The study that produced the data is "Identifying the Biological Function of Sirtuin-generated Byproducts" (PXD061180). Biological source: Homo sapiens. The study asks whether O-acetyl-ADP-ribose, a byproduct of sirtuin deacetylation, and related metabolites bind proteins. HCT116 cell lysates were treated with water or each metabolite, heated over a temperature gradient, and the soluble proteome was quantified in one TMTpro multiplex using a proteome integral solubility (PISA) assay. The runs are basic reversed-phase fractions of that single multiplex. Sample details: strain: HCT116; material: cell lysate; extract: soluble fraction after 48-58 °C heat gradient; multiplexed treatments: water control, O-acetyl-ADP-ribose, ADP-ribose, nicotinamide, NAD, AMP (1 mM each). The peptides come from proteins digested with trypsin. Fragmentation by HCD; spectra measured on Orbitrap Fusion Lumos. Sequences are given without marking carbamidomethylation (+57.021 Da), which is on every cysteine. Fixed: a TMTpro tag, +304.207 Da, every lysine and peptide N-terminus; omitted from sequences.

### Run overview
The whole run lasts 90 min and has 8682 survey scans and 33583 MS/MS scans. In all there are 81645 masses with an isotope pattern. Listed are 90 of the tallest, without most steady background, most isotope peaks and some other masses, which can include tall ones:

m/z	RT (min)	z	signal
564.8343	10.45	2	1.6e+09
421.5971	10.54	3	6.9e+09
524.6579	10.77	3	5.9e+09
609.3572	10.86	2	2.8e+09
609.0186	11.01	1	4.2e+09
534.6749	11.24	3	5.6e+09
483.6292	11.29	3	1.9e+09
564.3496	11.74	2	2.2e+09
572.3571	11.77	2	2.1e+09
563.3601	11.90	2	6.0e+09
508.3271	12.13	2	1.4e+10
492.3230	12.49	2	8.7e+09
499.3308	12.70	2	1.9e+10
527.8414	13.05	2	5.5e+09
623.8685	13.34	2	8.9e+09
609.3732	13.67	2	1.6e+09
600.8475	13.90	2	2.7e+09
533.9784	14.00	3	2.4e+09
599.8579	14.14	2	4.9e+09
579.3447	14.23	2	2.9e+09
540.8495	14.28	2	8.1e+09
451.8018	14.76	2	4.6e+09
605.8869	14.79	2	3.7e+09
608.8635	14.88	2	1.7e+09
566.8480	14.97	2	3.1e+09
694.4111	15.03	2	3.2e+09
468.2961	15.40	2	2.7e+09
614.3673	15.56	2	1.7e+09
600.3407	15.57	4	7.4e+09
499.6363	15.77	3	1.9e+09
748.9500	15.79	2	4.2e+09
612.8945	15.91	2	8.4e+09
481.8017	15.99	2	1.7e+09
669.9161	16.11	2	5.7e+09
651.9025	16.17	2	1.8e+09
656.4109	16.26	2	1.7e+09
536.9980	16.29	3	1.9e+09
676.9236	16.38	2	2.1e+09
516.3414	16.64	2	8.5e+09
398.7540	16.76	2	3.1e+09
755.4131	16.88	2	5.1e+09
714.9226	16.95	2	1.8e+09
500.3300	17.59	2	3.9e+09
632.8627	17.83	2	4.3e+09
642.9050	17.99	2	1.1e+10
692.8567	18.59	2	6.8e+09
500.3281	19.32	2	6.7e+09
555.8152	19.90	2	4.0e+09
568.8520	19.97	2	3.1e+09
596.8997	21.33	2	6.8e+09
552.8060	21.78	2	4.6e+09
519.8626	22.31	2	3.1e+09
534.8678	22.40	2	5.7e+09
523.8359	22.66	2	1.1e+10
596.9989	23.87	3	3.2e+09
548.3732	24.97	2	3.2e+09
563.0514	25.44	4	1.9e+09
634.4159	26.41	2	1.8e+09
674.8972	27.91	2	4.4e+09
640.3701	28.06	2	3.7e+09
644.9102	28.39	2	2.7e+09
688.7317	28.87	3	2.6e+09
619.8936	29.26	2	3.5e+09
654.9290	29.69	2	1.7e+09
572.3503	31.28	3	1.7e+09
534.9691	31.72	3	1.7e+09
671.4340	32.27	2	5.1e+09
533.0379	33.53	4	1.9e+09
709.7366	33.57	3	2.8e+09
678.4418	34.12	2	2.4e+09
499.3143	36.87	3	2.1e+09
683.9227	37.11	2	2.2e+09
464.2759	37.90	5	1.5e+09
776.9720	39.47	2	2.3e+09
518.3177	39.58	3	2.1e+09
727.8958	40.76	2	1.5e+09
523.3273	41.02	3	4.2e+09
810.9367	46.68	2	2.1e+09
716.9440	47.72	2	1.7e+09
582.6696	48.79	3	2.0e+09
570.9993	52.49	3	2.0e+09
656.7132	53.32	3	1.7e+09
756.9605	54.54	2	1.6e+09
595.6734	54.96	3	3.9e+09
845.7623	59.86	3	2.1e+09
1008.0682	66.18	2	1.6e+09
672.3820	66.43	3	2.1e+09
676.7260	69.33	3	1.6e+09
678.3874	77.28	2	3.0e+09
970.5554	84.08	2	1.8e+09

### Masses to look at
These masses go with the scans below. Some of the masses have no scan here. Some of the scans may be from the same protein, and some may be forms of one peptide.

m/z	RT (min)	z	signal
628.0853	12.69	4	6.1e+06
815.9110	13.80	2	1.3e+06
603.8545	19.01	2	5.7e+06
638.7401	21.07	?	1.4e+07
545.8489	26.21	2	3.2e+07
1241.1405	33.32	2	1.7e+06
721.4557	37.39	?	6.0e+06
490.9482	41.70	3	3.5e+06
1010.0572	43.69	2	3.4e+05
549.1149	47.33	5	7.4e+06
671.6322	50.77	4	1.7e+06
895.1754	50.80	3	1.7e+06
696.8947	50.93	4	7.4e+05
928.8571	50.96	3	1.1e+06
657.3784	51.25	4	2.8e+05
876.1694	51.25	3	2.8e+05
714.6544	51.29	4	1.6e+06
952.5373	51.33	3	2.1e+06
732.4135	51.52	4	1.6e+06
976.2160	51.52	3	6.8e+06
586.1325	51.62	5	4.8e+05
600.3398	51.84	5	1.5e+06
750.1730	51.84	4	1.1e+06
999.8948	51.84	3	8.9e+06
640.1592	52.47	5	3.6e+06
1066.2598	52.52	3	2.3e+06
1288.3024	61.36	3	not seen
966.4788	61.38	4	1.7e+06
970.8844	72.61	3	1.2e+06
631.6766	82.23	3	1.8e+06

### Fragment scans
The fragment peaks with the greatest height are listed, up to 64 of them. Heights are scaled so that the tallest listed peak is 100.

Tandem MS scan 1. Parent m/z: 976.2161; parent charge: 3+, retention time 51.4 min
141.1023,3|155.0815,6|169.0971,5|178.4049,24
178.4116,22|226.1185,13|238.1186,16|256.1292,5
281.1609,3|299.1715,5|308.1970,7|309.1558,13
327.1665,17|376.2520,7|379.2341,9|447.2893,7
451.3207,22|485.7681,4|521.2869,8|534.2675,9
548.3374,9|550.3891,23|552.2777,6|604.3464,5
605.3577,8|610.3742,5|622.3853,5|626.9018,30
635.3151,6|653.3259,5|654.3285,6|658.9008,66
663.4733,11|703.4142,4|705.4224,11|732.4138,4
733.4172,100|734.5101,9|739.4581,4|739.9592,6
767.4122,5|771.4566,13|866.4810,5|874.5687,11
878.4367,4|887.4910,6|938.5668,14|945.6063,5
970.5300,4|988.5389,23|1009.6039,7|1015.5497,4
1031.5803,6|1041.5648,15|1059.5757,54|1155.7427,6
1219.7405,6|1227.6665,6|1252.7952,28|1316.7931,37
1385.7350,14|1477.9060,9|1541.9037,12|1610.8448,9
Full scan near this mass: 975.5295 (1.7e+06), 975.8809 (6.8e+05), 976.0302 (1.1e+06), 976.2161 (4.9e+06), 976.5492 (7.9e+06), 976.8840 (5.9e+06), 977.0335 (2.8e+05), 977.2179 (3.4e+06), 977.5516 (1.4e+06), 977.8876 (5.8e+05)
Candidate: AATGQPGTAPAGTPGAPPLAGM[+15.9949]AIVK
Estimated confidence: 99%
Source protein: Transcription intermediary factor 1-beta (TRIM28, Q13263)
Marked peaks:
451.3207,y1
550.3891,y2
663.4733,y3
734.5101,y4
938.5668,y6
1009.6039,y7
1219.7405,y9
610.3742,y9^2+
1316.7931,y10
658.9008,y10^2+
1541.9037,y13
771.4566,y13^2+
376.2520,b1
447.2893,b2
548.3374,b3
605.3577,b4
733.4172,b5
887.4910,b7
988.5389,b8
1059.5757,b9
1227.6665,b11
1385.7350,b13
1610.8448,b16
874.5687,y6-CH4SO
945.6063,y7-CH4SO
1155.7427,y9-CH4SO
1252.7952,y10-CH4SO
626.9018,y10-CH4SO^2+
1477.9060,y13-CH4SO
739.4581,y13-CH4SO^2+
1041.5648,b9-H2O
705.4224,a5
1031.5803,a9
141.1023,internal AP-CO
155.0815,internal PG
169.0971,internal AP
226.1185,internal QP
238.1186,internal PGT-H2O
256.1292,internal PGT
308.1970,internal PPL
327.1665,internal PGTA
379.2341,internal APPL
739.9592,y13-CH4SO^2+ 13C

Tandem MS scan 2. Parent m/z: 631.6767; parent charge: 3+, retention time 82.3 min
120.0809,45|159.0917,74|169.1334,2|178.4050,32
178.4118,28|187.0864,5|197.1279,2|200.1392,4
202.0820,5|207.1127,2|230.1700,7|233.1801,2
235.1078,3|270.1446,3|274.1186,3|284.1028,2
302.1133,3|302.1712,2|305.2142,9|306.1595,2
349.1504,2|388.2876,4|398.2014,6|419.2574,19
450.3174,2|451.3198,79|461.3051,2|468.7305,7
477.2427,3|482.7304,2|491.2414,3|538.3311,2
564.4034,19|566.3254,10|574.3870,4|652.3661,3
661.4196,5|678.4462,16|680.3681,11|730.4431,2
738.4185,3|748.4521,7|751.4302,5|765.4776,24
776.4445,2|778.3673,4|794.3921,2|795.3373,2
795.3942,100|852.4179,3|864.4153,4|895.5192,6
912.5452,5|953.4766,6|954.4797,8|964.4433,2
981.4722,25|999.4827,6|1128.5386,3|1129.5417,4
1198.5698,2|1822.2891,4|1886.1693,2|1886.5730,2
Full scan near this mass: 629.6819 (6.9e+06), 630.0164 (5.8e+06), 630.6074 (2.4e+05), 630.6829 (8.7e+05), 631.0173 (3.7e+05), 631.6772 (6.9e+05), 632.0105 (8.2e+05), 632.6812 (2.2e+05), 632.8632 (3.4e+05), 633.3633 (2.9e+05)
Candidate: NFNDWFSNIK
Estimated confidence: 99%
Source protein: Nesprin-2 (SYNE2, Q8WXH0)
Marked peaks:
451.3198,y1
564.4034,y2
678.4462,y3
765.4776,y4
912.5452,y5
419.2574,b1
566.3254,b2
680.3681,b3
795.3942,b4
981.4722,b5
1128.5386,b6
661.4196,y3-NH3
748.4521,y4-NH3
895.5192,y5-NH3
778.3673,b4-NH3
964.4433,b5-NH3
538.3311,a2
953.4766,a5
202.0820,internal SN
207.1127,internal FS-CO
235.1078,internal FS
274.1186,internal DW-CO
302.1133,internal DW
349.1504,internal FSN
120.0809,immonium F
159.0917,immonium W
305.2142,cleaved tag
1129.5417,b6 13C

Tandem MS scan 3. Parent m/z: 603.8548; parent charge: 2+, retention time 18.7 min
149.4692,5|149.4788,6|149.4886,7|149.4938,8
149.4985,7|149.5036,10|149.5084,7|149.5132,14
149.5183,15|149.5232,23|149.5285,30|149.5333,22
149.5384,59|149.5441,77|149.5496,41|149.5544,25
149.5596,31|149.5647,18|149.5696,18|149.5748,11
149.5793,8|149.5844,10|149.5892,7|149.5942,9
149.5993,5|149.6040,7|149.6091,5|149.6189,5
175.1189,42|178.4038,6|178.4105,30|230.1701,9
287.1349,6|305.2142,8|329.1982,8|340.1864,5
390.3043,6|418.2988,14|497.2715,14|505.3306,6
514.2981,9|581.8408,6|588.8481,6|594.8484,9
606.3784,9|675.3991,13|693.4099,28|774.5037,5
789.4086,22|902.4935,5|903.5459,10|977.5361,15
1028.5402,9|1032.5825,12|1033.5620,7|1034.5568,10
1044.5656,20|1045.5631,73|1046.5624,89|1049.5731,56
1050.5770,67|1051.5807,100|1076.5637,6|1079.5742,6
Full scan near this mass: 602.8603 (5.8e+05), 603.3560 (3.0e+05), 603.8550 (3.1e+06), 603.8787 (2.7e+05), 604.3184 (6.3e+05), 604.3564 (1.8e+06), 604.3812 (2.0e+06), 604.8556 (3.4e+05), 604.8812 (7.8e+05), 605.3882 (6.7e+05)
Candidate: LSTSPLER
Estimated confidence: 99%
Source protein: Histone deacetylase 4 (HDAC4, P56524)
Marked peaks:
175.1189,y1
514.2981,y4
789.4086,y7
418.2988,b1
505.3306,b2
606.3784,b3
693.4099,b4
903.5459,b6
1032.5825,b7
287.1349,y2-NH3
497.2715,y4-NH3
675.3991,b4-H2O
390.3043,a1
594.8484,p-H2O^2+
305.2142,cleaved tag

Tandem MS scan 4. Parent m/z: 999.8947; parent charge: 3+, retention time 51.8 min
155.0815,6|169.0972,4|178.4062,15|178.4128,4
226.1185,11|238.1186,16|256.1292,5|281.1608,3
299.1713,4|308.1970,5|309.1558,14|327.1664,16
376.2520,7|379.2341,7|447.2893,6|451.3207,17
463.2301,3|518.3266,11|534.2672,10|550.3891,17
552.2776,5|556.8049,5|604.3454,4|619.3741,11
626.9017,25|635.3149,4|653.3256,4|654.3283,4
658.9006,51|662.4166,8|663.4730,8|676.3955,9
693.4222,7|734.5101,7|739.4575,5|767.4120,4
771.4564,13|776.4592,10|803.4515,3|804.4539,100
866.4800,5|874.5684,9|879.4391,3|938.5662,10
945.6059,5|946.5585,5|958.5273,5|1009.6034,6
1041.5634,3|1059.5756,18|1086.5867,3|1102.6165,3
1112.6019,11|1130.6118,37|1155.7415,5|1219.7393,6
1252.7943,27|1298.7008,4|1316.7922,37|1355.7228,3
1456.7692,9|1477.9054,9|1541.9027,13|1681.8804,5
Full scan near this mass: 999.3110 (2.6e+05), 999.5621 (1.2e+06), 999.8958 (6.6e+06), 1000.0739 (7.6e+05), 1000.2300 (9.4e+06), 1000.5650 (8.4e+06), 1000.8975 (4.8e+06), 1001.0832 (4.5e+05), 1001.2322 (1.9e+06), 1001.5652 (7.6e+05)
Relative to scan 1, the neutral mass is about 71.04 Da heavier. Recurring here: that scan's y4, y6, y7, y9, y10, y10^2+, y13 and y13^2+. Moved by the same mass: that scan's b3 to 619.3741 (b4 here), b4 to 676.3955 (b5 here), b5 to 804.4539 (b6 here), b7 to 958.5273 (b8 here), b8 to 1059.5756 (b9 here).
Candidate: AAATGQPGTAPAGTPGAPPLAGM[+15.9949]AIVK
Estimated confidence: 99%
Source protein: Transcription intermediary factor 1-beta (TRIM28, Q13263)
Marked peaks:
451.3207,y1
550.3891,y2
663.4730,y3
734.5101,y4
938.5662,y6
1009.6034,y7
1219.7393,y9
1316.7922,y10
658.9006,y10^2+
1541.9027,y13
771.4564,y13^2+
376.2520,b1
447.2893,b2
518.3266,b3
619.3741,b4
676.3955,b5
804.4539,b6
958.5273,b8
1059.5756,b9
1130.6118,b10
1298.7008,b12
1355.7228,b13
1456.7692,b14
1681.8804,b17
874.5684,y6-CH4SO
945.6059,y7-CH4SO
1155.7415,y9-CH4SO
1252.7943,y10-CH4SO
626.9017,y10-CH4SO^2+
1477.9054,y13-CH4SO
739.4575,y13-CH4SO^2+
1041.5634,b9-H2O
1112.6019,b10-H2O
776.4592,a6
1102.6165,a10
155.0815,internal PG
169.0972,internal AP
226.1185,internal QP
238.1186,internal PGT-H2O
256.1292,internal PGT
308.1970,internal PPL
327.1664,internal PGTA
379.2341,internal APPL

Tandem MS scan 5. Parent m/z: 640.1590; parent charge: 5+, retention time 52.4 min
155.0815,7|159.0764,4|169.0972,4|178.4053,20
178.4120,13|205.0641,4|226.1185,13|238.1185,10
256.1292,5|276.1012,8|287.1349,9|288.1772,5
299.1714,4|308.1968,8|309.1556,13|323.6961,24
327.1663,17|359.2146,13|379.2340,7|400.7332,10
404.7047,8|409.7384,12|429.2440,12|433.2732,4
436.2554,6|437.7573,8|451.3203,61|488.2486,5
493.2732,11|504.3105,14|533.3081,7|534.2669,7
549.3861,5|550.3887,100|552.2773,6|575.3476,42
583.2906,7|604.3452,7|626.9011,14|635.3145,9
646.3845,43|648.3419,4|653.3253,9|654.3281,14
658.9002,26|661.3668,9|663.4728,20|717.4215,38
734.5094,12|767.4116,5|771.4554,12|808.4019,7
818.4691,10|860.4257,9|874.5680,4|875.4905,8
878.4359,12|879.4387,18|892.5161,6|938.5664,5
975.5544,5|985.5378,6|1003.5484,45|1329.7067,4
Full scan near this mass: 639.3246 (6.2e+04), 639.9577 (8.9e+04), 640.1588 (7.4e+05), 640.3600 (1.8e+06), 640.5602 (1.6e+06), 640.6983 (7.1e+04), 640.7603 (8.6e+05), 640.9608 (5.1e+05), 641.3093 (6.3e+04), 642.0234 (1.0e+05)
Relative to scan 4, the neutral mass is about 199.10 Da heavier. The peaks in common include scan 4's y1, y2, y3, y4, y6, y10^2+ and y13^2+. Moved by the same mass: that scan's b1 to 575.3476 (b4 here), b2 to 646.3845 (b5 here), b3 to 717.4215 (b6 here), b4 to 818.4691 (b7 here), b5 to 875.4905 (b8 here).
Candidate: GAAAAATGQPGTAPAGTPGAPPLAGM[+15.9949]AIVK
Estimated confidence: 99%
Source protein: Transcription intermediary factor 1-beta (TRIM28, Q13263)
Marked peaks:
451.3203,y1
550.3887,y2
663.4728,y3
734.5094,y4
938.5664,y6
658.9002,y10^2+
771.4554,y13^2+
433.2732,b2
504.3105,b3
575.3476,b4
646.3845,b5
717.4215,b6
818.4691,b7
875.4905,b8
1003.5484,b9
1329.7067,b13
874.5680,y6-CH4SO
626.9011,y10-CH4SO^2+
985.5378,b9-H2O
975.5544,a9
155.0815,internal PG
159.0764,internal TG
169.0972,internal AP
205.0641,internal GM[+15.9949]
226.1185,internal QP
238.1185,internal PGT-H2O
256.1292,internal PGT
276.1012,internal AGM[+15.9949]
287.1349,internal TGQ
308.1968,internal PPL
327.1663,internal PGTA
379.2340,internal APPL
436.2554,internal PPLAG
533.3081,internal PGAPPL
583.2906,internal PPLAGM[+15.9949]

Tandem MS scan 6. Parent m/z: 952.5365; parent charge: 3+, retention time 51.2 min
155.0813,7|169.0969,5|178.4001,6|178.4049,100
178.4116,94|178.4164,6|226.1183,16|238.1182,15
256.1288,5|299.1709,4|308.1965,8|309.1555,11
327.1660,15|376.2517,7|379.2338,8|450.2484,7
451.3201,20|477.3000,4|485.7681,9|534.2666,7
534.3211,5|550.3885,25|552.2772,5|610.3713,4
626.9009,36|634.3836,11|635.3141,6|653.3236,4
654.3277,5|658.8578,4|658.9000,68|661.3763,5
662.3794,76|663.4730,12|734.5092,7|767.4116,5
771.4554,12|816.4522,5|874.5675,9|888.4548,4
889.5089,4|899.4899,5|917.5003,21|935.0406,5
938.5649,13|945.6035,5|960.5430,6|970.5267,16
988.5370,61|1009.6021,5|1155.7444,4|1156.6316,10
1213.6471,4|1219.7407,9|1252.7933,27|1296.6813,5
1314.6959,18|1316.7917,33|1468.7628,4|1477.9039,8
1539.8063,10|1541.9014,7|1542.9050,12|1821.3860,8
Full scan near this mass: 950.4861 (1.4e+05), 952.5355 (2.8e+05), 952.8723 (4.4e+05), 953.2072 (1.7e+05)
Relative to scan 1, the neutral mass is about 71.04 Da lighter. Shared peaks include scan 1's y6, y7, y9, y9^2+, y10, y10^2+, y13 and y13^2+. Moved by the same mass: that scan's b3 to 477.3000 (b2 here), b4 to 534.3211 (b3 here), b5 to 662.3794 (b4 here), b7 to 816.4522 (b6 here), b8 to 917.5003 (b7 here).
Candidate: ATGQPGTAPAGTPGAPPLAGM[+15.9949]AIVK
Estimated confidence: 99%
Source protein: Transcription intermediary factor 1-beta (TRIM28, Q13263)
Marked peaks:
451.3201,y1
550.3885,y2
663.4730,y3
734.5092,y4
938.5649,y6
1009.6021,y7
1219.7407,y9
610.3713,y9^2+
1316.7917,y10
658.9000,y10^2+
1541.9014,y13
771.4554,y13^2+
376.2517,b1
477.3000,b2
534.3211,b3
662.3794,b4
816.4522,b6
917.5003,b7
988.5370,b8
1156.6316,b10
1213.6471,b11
1314.6959,b12
1468.7628,b14
1539.8063,b15
874.5675,y6-CH4SO
945.6035,y7-CH4SO
1155.7444,y9-CH4SO
1252.7933,y10-CH4SO
626.9009,y10-CH4SO^2+
1477.9039,y13-CH4SO
899.4899,b7-H2O
970.5267,b8-H2O
1296.6813,b12-H2O
634.3836,a4
889.5089,a7
960.5430,a8
155.0813,internal PG
169.0969,internal AP
226.1183,internal QP
238.1182,internal PGT-H2O
256.1288,internal PGT
308.1965,internal PPL
327.1660,internal PGTA
379.2338,internal APPL
1542.9050,y13 13C

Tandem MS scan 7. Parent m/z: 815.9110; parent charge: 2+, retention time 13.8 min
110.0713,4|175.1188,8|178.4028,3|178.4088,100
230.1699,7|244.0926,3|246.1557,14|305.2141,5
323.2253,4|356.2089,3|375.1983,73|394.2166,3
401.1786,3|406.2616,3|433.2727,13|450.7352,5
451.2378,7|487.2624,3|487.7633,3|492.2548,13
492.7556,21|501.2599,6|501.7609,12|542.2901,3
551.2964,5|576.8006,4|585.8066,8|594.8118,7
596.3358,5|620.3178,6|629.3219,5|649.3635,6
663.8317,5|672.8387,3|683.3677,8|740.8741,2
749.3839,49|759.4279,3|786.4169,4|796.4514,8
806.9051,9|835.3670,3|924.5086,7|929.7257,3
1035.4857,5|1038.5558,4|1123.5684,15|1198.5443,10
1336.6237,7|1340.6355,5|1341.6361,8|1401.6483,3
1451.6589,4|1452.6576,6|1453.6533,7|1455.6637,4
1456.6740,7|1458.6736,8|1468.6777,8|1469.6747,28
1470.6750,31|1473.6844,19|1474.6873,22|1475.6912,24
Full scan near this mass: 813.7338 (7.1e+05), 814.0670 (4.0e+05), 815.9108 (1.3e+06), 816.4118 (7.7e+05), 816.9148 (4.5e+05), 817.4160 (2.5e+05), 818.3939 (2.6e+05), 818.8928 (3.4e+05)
Candidate: QYSLQNW[+31.9898]EAR
Estimated confidence: 90%
Source protein: Glutathione synthetase (GSS, P48637)
Marked peaks:
175.1188,y1
246.1557,y2
375.1983,y3
835.3670,y6
1035.4857,y8
1198.5443,y9
433.2727,b1
596.3358,b2
683.3677,b3
796.4514,b4
924.5086,b5
1038.5558,b6
806.9051,p-H2O^2+
305.2141,cleaved tag

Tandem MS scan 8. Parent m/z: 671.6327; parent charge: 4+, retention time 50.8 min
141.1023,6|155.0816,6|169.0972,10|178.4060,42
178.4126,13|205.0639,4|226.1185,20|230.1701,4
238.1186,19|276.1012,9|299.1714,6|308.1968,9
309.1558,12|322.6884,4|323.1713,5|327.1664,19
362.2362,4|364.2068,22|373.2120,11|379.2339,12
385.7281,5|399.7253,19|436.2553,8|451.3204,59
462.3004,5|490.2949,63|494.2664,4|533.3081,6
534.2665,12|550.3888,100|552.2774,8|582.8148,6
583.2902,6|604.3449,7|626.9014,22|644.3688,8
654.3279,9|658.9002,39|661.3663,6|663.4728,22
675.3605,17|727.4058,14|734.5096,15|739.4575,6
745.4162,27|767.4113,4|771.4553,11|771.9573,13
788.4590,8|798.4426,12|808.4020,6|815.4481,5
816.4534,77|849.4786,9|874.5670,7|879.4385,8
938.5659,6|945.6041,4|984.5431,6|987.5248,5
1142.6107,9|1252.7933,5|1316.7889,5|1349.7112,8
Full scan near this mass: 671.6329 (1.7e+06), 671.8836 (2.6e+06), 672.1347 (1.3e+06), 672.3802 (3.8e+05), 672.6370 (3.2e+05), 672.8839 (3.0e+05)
Compared with scan 6, this peptide measures about 172.09 Da lighter. Recurring here: that scan's y1, y2, y3, y4, y6, y10, y10^2+ and y13^2+. Moved by the same mass: scan 6's b3 to 362.2362 (b1 here), b4 to 490.2949 (b2 here), b6 to 644.3688 (b4 here), b7 to 745.4162 (b5 here), b8 to 816.4534 (b6 here).
Candidate: GQPGTAPAGTPGAPPLAGM[+15.9949]AIVK
Estimated confidence: 99%
Source protein: Transcription intermediary factor 1-beta (TRIM28, Q13263)
Marked peaks:
451.3204,y1
550.3888,y2
663.4728,y3
734.5096,y4
938.5659,y6
1316.7889,y10
658.9002,y10^2+
771.4553,y13^2+
362.2362,b1
490.2949,b2
644.3688,b4
745.4162,b5
816.4534,b6
984.5431,b8
1142.6107,b10
874.5670,y6-CH4SO
945.6041,y7-CH4SO
1252.7933,y10-CH4SO
626.9014,y10-CH4SO^2+
739.4575,y13-CH4SO^2+
727.4058,b5-H2O
798.4426,b6-H2O
1349.7112,b13-H2O
462.3004,a2
788.4590,a6
141.1023,internal AP-CO
155.0816,internal PG
169.0972,internal AP
205.0639,internal GM[+15.9949]
226.1185,internal QP
276.1012,internal AGM[+15.9949]
308.1968,internal PPL
323.1713,internal PGAP
327.1664,internal PGTA
379.2339,internal APPL
436.2553,internal PPLAG
533.3081,internal PGAPPL
583.2902,internal PPLAGM[+15.9949]
771.9573,y13^2+ 13C

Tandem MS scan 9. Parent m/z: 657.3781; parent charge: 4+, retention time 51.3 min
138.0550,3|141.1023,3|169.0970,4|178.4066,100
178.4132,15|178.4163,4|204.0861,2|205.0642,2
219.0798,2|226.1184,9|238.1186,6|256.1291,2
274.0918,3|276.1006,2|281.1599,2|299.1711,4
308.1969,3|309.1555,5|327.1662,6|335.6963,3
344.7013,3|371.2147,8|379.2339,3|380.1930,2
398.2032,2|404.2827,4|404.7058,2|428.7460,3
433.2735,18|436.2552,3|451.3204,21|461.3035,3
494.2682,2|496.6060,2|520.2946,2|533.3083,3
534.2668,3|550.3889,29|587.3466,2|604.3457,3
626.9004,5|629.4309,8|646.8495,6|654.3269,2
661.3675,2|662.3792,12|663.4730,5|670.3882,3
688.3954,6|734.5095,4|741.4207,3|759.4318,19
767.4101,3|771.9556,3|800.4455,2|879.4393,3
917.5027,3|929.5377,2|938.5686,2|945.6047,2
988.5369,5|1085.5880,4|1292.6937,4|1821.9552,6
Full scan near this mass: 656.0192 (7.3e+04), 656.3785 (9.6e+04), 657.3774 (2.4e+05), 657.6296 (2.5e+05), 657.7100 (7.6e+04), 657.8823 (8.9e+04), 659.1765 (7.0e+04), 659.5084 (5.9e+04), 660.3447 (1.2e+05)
Relative to scan 8, the neutral mass is about 57.02 Da lighter. The peaks in common include scan 8's y1, y2, y3, y4 and y6. Moved by the same mass: scan 8's b2 to 433.2735 (b1 here), b4 to 587.3466 (b3 here), b5 to 688.3954 (b4 here), b6 to 759.4318 (b5 here), b10 to 1085.5880 (b9 here).
Candidate: QPGTAPAGTPGAPPLAGM[+15.9949]AIVK
Estimated confidence: 90%
Source protein: Transcription intermediary factor 1-beta (TRIM28, Q13263)
Marked peaks:
451.3204,y1
550.3889,y2
663.4730,y3
734.5095,y4
938.5686,y6
433.2735,b1
587.3466,b3
688.3954,b4
759.4318,b5
1085.5880,b9
945.6047,y7-CH4SO
670.3882,b4-H2O
741.4207,b5-H2O
1292.6937,b12-H2O
226.1184,internal PAG
238.1186,internal PGT-H2O
256.1291,internal PGT
276.1006,internal AGM[+15.9949]
308.1969,internal PPL
327.1662,internal PGTA
379.2339,internal APPL
436.2552,internal PPLAG
533.3083,internal PGAPPL

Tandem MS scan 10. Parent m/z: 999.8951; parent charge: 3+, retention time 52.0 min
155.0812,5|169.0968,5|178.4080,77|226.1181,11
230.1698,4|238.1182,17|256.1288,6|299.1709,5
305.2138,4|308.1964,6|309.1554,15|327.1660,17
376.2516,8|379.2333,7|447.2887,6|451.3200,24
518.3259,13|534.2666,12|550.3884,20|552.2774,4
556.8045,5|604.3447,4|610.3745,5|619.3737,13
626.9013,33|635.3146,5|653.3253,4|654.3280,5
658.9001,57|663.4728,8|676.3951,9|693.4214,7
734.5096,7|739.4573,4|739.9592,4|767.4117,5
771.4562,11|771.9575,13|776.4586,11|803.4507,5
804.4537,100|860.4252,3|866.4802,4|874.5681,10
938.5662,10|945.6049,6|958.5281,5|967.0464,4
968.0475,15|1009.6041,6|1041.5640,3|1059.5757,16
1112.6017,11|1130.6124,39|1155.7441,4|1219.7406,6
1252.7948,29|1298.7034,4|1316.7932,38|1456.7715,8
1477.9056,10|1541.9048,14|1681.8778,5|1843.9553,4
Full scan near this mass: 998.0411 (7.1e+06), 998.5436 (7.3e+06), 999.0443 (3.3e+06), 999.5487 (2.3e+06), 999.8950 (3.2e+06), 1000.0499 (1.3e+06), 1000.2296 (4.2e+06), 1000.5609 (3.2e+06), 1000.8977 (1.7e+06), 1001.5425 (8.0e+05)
The same precursor as scan 4 and at about the same time. Shared peaks include that scan's y4, y6, y7, y9, y10, y10^2+, y13 and y13^2+.
Candidate: AAATGQPGTAPAGTPGAPPLAGM[+15.9949]AIVK
Estimated confidence: 99%
Source protein: Transcription intermediary factor 1-beta (TRIM28, Q13263)
Marked peaks:
451.3200,y1
550.3884,y2
663.4728,y3
734.5096,y4
938.5662,y6
1009.6041,y7
1219.7406,y9
610.3745,y9^2+
1316.7932,y10
658.9001,y10^2+
1541.9048,y13
771.4562,y13^2+
376.2516,b1
447.2887,b2
518.3259,b3
619.3737,b4
676.3951,b5
804.4537,b6
958.5281,b8
1059.5757,b9
1130.6124,b10
1298.7034,b12
1456.7715,b14
1681.8778,b17
874.5681,y6-CH4SO
945.6049,y7-CH4SO
1155.7441,y9-CH4SO
1252.7948,y10-CH4SO
626.9013,y10-CH4SO^2+
1477.9056,y13-CH4SO
739.4573,y13-CH4SO^2+
1041.5640,b9-H2O
1112.6017,b10-H2O
776.4586,a6
155.0812,internal PG
169.0968,internal AP
226.1181,internal QP
238.1182,internal PGT-H2O
256.1288,internal PGT
308.1964,internal PPL
327.1660,internal PGTA
379.2333,internal APPL
305.2138,cleaved tag
739.9592,y13-CH4SO^2+ 13C
771.9575,y13^2+ 13C

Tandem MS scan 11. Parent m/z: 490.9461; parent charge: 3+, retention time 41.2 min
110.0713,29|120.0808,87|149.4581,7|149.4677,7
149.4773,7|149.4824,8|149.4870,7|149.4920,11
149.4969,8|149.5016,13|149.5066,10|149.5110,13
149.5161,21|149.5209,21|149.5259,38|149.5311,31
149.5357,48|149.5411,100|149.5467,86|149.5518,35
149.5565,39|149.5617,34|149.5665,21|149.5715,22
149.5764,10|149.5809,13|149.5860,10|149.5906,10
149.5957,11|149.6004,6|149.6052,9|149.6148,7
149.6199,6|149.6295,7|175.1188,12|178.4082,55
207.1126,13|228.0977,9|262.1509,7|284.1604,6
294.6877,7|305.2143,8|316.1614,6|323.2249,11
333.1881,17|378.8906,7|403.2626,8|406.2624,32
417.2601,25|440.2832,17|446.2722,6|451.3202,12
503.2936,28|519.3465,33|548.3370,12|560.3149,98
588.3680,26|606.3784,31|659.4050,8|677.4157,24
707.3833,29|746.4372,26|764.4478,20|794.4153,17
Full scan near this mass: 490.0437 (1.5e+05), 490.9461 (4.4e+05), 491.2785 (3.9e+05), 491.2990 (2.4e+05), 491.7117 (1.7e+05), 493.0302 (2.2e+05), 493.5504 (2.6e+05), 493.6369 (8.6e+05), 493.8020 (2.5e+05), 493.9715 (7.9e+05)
Candidate: TISASFGGLASR
Estimated confidence: 99%
Source protein: Glutathione synthetase (GSS, P48637)
Marked peaks:
175.1188,y1
262.1509,y2
333.1881,y3
446.2722,y4
503.2936,y5
560.3149,y6
707.3833,y7
794.4153,y8
406.2624,b1
519.3465,b2
606.3784,b3
677.4157,b4
764.4478,b5
316.1614,y3-NH3
588.3680,b3-H2O
659.4050,b4-H2O
746.4372,b5-H2O
120.0808,immonium F
305.2143,cleaved tag

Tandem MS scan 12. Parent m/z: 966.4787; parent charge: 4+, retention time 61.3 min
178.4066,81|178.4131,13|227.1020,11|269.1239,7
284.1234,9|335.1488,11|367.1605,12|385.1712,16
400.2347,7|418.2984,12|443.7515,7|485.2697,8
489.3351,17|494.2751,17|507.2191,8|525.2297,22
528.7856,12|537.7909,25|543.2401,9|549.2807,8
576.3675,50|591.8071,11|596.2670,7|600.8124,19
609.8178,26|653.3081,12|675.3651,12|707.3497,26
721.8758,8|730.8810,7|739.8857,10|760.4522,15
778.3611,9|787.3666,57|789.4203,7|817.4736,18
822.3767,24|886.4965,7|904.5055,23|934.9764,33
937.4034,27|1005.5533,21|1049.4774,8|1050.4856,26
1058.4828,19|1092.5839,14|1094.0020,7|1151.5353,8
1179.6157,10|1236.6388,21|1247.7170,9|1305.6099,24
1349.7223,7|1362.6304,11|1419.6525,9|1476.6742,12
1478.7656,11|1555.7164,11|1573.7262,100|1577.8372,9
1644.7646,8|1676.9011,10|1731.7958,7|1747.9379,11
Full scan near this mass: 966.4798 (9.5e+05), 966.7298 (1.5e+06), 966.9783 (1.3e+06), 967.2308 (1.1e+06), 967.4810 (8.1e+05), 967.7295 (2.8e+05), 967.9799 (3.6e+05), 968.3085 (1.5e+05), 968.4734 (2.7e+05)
Candidate: LASPSGSTSSGLEVVAPEGTSAPGGGPGTLDDSATICR
Estimated confidence: 99%
Source protein: Transcription intermediary factor 1-beta (TRIM28, Q13263)
Marked peaks:
335.1488,y2
549.2807,y4
707.3497,y6
822.3767,y7
937.4034,y8
1050.4856,y9
1151.5353,y10
1305.6099,y12
653.3081,y12^2+
1362.6304,y13
1419.6525,y14
1476.6742,y15
1573.7262,y16
787.3666,y16^2+
1644.7646,y17
1731.7958,y18
1058.4828,y22^2+
1094.0020,y23^2+
418.2984,b1
489.3351,b2
576.3675,b3
760.4522,b5
817.4736,b6
904.5055,b7
1005.5533,b8
1092.5839,b9
1179.6157,b10
1236.6388,b11
1349.7223,b12
1478.7656,b13
1577.8372,b14
1676.9011,b15
1747.9379,b16
596.2670,y11-NH3^2+
1555.7164,y16-H2O
778.3611,y16-H2O^2+
1049.4774,y22-H2O^2+
886.4965,b7-H2O
227.1020,internal PE
269.1239,internal PGGG
284.1234,internal PEG
385.1712,internal PEGT
543.2401,internal PEGTSA

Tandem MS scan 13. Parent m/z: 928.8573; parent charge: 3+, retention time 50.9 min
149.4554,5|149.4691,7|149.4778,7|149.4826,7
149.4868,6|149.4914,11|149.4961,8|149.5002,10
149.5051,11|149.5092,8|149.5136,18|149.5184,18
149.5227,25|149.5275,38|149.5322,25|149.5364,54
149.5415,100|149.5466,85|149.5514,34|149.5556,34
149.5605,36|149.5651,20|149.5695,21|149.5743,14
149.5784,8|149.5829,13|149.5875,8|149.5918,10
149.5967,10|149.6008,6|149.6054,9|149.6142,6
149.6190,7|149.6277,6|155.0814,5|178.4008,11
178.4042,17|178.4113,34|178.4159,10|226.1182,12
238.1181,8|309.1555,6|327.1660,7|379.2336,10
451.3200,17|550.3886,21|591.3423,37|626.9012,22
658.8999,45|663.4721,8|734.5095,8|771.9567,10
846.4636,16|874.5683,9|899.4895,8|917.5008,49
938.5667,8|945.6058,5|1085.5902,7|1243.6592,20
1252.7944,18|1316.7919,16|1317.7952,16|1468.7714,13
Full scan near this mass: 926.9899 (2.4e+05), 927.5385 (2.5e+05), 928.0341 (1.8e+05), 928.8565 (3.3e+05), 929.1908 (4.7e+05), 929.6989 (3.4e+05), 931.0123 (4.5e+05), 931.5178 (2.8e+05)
Relative to scan 6, the neutral mass is about 71.04 Da lighter. Shared peaks include scan 6's y1, y2, y3, y4, y6, y10 and y10^2+. Moved by the same mass: that scan's b4 to 591.3423 (b3 here), b7 to 846.4636 (b6 here), b8 to 917.5008 (b7 here), b10 to 1085.5902 (b9 here), b12 to 1243.6592 (b11 here).
Candidate: TGQPGTAPAGTPGAPPLAGM[+15.9949]AIVK
Estimated confidence: 90%
Source protein: Transcription intermediary factor 1-beta (TRIM28, Q13263)
Marked peaks:
451.3200,y1
550.3886,y2
663.4721,y3
734.5095,y4
938.5667,y6
1316.7919,y10
658.8999,y10^2+
591.3423,b3
846.4636,b6
917.5008,b7
1085.5902,b9
1243.6592,b11
1468.7714,b14
874.5683,y6-CH4SO
945.6058,y7-CH4SO
1252.7944,y10-CH4SO
626.9012,y10-CH4SO^2+
899.4895,b7-H2O
226.1182,internal PAG
327.1660,internal PGTA
379.2336,internal APPL
1317.7952,y10 13C

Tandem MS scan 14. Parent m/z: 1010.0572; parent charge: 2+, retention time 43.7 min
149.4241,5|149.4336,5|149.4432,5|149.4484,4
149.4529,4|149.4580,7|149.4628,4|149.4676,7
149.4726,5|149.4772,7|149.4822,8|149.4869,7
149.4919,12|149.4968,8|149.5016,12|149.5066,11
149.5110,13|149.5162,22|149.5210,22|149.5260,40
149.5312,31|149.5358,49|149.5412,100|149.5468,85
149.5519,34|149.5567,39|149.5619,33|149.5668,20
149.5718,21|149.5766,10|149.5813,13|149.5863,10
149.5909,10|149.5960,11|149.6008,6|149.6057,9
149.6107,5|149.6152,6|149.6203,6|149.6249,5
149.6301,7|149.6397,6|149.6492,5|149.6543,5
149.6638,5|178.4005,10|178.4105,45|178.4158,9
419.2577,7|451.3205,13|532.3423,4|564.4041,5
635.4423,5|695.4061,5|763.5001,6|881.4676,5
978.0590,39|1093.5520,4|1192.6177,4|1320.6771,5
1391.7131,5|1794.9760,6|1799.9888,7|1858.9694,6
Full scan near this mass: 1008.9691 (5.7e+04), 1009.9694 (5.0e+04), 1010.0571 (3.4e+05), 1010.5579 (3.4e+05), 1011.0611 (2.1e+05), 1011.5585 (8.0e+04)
Candidate: NLYGEEM[+15.9949]VQALK
Estimated confidence: 90%
Source protein: Glutathione synthetase (GSS, P48637)
Marked peaks:
451.3205,y1
564.4041,y2
635.4423,y3
763.5001,y4
419.2577,b1
532.3423,b2
695.4061,b3
881.4676,b5
1093.5520,b7-CH4SO
1192.6177,b8-CH4SO
1320.6771,b9-CH4SO
1391.7131,b10-CH4SO
978.0590,p-CH4SO^2+

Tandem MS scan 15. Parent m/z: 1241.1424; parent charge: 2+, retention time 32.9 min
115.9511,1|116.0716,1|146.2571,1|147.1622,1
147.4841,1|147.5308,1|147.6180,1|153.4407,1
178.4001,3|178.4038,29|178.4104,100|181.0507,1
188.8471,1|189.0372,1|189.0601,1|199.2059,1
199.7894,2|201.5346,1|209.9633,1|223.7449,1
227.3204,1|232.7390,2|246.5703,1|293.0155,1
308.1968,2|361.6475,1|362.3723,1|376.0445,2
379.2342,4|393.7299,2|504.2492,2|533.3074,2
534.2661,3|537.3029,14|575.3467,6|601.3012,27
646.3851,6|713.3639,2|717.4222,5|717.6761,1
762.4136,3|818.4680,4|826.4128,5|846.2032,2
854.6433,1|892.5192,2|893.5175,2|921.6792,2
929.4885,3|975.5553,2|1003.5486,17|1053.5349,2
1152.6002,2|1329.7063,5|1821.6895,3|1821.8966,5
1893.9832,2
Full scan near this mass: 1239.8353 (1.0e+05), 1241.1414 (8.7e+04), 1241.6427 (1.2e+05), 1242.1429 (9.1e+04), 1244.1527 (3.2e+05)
Relative to scan 5, this peptide measures about 715.49 Da lighter. Recurring here: that scan's b4, b5, b6, b7, b9 and b13.
Candidate: GAAAAATGQPGTAPAGTPGAPPLAGM[+15.9949]
Estimated confidence: 65%
Competing matches: GAAAAATGQPGTAPAGTPGAPP[+15.9949]LAGM (20%)
The fragments leave the site open.
Source protein: Transcription intermediary factor 1-beta (TRIM28, Q13263)
Marked peaks for the leading candidate:
504.2492,y5
601.3012,y6
826.4128,y9
575.3467,b4
646.3851,b5
717.4222,b6
818.4680,b7
1003.5486,b9
1329.7063,b13
537.3029,y6-CH4SO
762.4136,y9-CH4SO
975.5553,a9
308.1968,internal PPL
379.2342,internal APPL
533.3074,internal PGAPPL

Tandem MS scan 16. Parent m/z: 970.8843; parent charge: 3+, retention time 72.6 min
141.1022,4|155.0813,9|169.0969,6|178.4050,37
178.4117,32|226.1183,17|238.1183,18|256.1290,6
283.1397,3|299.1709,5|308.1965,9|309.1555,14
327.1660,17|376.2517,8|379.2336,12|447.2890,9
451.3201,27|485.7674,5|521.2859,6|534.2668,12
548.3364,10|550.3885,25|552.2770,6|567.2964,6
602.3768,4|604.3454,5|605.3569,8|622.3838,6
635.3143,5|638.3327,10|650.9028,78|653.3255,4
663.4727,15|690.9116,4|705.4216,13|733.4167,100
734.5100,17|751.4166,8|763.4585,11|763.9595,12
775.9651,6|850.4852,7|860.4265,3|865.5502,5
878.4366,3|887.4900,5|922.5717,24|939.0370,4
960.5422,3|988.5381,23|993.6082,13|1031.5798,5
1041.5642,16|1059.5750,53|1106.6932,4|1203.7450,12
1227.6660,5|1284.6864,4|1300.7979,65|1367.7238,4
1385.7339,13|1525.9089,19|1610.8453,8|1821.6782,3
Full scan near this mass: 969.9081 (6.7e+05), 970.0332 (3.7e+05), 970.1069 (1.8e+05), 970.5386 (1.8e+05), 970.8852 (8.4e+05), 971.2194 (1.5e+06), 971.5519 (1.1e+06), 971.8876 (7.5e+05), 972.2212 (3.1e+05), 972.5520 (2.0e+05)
Compared with scan 1, the neutral mass is about 16.00 Da lighter. The peaks in common include that scan's b9, b11, b13, b16, y1, y2, y3 and y4. Moved by the same mass, divided by the ion's charge: that scan's y6 to 922.5717, y7 to 993.6082, y9 to 1203.7450, y9^2+ to 602.3768, y10 to 1300.7979.
Candidate: AATGQPGTAPAGTPGAPPLAGMAIVK
Estimated confidence: 99%
Source protein: Transcription intermediary factor 1-beta (TRIM28, Q13263)
Marked peaks:
451.3201,y1
550.3885,y2
663.4727,y3
734.5100,y4
865.5502,y5
922.5717,y6
993.6082,y7
1106.6932,y8
1203.7450,y9
602.3768,y9^2+
1300.7979,y10
650.9028,y10^2+
1525.9089,y13
763.4585,y13^2+
376.2517,b1
447.2890,b2
548.3364,b3
605.3569,b4
733.4167,b5
887.4900,b7
988.5381,b8
1059.5750,b9
1227.6660,b11
1284.6864,b12
1385.7339,b13
1610.8453,b16
1041.5642,b9-H2O
1367.7238,b13-H2O
705.4216,a5
960.5422,a8
1031.5798,a9
141.1022,internal AP-CO
155.0813,internal PG
169.0969,internal AP
226.1183,internal QP
238.1183,internal PGT-H2O
256.1290,internal PGT
283.1397,internal GQP
308.1965,internal PPL
327.1660,internal PGTA
379.2336,internal APPL
567.2964,internal PPLAGM
763.9595,y13^2+ 13C

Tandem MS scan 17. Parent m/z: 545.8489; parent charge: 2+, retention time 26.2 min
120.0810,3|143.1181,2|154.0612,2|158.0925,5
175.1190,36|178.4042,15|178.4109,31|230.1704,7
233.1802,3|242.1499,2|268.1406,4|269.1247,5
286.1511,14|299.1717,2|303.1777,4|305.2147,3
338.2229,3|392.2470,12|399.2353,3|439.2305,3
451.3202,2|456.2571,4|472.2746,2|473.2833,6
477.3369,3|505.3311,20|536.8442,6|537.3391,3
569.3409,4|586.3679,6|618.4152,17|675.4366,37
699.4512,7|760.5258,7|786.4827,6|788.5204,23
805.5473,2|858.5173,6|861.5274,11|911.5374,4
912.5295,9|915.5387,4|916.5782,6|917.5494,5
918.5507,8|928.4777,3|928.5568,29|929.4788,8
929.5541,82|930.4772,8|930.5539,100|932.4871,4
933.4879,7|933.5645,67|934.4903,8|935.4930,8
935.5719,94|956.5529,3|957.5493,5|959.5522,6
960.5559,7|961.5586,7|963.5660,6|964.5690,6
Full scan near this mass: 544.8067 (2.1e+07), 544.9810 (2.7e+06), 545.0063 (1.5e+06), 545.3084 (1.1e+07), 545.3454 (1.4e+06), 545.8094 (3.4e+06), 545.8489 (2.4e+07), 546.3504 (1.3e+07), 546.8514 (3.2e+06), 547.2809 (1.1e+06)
Candidate: SIIGLQR
Estimated confidence: 99%
Source protein: Transcription intermediary factor 1-beta (TRIM28, Q13263)
Marked peaks:
175.1190,y1
303.1777,y2
473.2833,y4
586.3679,y5
699.4512,y6
392.2470,b1
505.3311,b2
618.4152,b3
675.4366,b4
788.5204,b5
916.5782,b6
158.0925,y1-NH3
286.1511,y2-NH3
399.2353,y3-NH3
456.2571,y4-NH3
569.3409,y5-NH3
477.3369,a2
760.5258,a5
536.8442,p-H2O^2+
537.3391,p-NH3^2+
299.1717,internal GLQ
305.2147,cleaved tag

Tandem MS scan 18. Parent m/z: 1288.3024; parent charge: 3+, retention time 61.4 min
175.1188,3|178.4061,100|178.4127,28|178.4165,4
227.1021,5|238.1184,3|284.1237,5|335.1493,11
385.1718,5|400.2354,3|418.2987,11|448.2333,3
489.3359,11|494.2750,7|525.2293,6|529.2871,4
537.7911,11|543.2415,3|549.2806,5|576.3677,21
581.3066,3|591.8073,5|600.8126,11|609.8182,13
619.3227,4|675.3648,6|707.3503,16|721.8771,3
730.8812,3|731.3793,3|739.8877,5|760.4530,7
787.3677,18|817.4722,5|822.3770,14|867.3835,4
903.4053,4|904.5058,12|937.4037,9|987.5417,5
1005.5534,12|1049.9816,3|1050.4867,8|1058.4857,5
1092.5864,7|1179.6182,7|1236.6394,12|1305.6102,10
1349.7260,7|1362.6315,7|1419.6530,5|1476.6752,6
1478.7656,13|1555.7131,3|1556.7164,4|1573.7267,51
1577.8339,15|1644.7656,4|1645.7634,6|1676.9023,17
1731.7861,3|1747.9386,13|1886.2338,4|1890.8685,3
The same neutral mass as scan 12, at another charge and at about the same time. The peaks in common include that scan's y13, y14, y15, y16, y16^2+, y17, y18 and y22^2+.
Candidate: LASPSGSTSSGLEVVAPEGTSAPGGGPGTLDDSATICR
Estimated confidence: 99%
Source protein: Transcription intermediary factor 1-beta (TRIM28, Q13263)
Marked peaks:
175.1188,y1
335.1493,y2
448.2333,y3
549.2806,y4
707.3503,y6
822.3770,y7
937.4037,y8
1050.4867,y9
1305.6102,y12
1362.6315,y13
1419.6530,y14
1476.6752,y15
1573.7267,y16
787.3677,y16^2+
1644.7656,y17
1731.7861,y18
1058.4857,y22^2+
418.2987,b1
489.3359,b2
576.3677,b3
760.4530,b5
817.4722,b6
904.5058,b7
1005.5534,b8
1092.5864,b9
1179.6182,b10
1236.6394,b11
1349.7260,b12
1478.7656,b13
1577.8339,b14
1676.9023,b15
1747.9386,b16
1555.7131,y16-H2O
987.5417,b8-H2O
227.1021,internal PE
284.1237,internal PEG
385.1718,internal PEGT
543.2415,internal PEGTSA
1556.7164,y16-H2O 13C
1645.7634,y17 13C

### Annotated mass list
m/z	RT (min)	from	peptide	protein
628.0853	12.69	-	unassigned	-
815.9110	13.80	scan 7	QYSLQNW[+31.9898]EAR	GSS
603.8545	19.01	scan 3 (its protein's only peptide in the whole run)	LSTSPLER	HDAC4 (rests on one peptide)
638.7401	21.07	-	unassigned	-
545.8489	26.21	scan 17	SIIGLQR	TRIM28
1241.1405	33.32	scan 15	GAAAAATGQPGTAPAGTPGAPPLAGM[+15.9949] (site uncertain)	TRIM28
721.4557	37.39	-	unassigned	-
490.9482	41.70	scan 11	TISASFGGLASR	GSS
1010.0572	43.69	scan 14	NLYGEEM[+15.9949]VQALK	GSS
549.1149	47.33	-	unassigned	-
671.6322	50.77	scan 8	GQPGTAPAGTPGAPPLAGM[+15.9949]AIVK	TRIM28
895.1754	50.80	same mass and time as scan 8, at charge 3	GQPGTAPAGTPGAPPLAGM[+15.9949]AIVK	TRIM28
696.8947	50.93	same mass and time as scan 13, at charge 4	TGQPGTAPAGTPGAPPLAGM[+15.9949]AIVK	TRIM28
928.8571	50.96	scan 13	TGQPGTAPAGTPGAPPLAGM[+15.9949]AIVK	TRIM28
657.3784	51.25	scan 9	QPGTAPAGTPGAPPLAGM[+15.9949]AIVK	TRIM28
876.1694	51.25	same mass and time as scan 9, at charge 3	QPGTAPAGTPGAPPLAGM[+15.9949]AIVK	TRIM28
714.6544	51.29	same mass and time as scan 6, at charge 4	ATGQPGTAPAGTPGAPPLAGM[+15.9949]AIVK	TRIM28
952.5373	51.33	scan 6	ATGQPGTAPAGTPGAPPLAGM[+15.9949]AIVK	TRIM28
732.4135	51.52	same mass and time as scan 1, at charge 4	AATGQPGTAPAGTPGAPPLAGM[+15.9949]AIVK	TRIM28
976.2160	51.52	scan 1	AATGQPGTAPAGTPGAPPLAGM[+15.9949]AIVK	TRIM28
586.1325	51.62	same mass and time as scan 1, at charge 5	AATGQPGTAPAGTPGAPPLAGM[+15.9949]AIVK	TRIM28
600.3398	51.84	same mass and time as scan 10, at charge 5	AAATGQPGTAPAGTPGAPPLAGM[+15.9949]AIVK	TRIM28
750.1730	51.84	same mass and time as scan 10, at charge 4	AAATGQPGTAPAGTPGAPPLAGM[+15.9949]AIVK	TRIM28
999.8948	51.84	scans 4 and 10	AAATGQPGTAPAGTPGAPPLAGM[+15.9949]AIVK	TRIM28
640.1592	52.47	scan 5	GAAAAATGQPGTAPAGTPGAPPLAGM[+15.9949]AIVK	TRIM28
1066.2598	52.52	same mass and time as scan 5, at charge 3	GAAAAATGQPGTAPAGTPGAPPLAGM[+15.9949]AIVK	TRIM28
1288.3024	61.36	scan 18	LASPSGSTSSGLEVVAPEGTSAPGGGPGTLDDSATICR	TRIM28
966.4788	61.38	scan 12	LASPSGSTSSGLEVVAPEGTSAPGGGPGTLDDSATICR	TRIM28
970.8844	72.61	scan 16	AATGQPGTAPAGTPGAPPLAGMAIVK	TRIM28
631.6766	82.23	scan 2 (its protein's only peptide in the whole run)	NFNDWFSNIK	SYNE2 (rests on one peptide)

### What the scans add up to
- Scans 1, 4, 5, 6, 8, 9, 10, 12, 13, 15, 16, 17 and 18: 10 peptides of Transcription intermediary factor 1-beta (TRIM28, Q13263). These scans cover residues 525-554, 592-629 and 784-790 of its 835 residues.
- Scans 7, 11 and 14: 3 peptides of Glutathione synthetase (GSS, P48637). These scans cover residues 147-158, 274-283 and 373-384 of its 474 residues.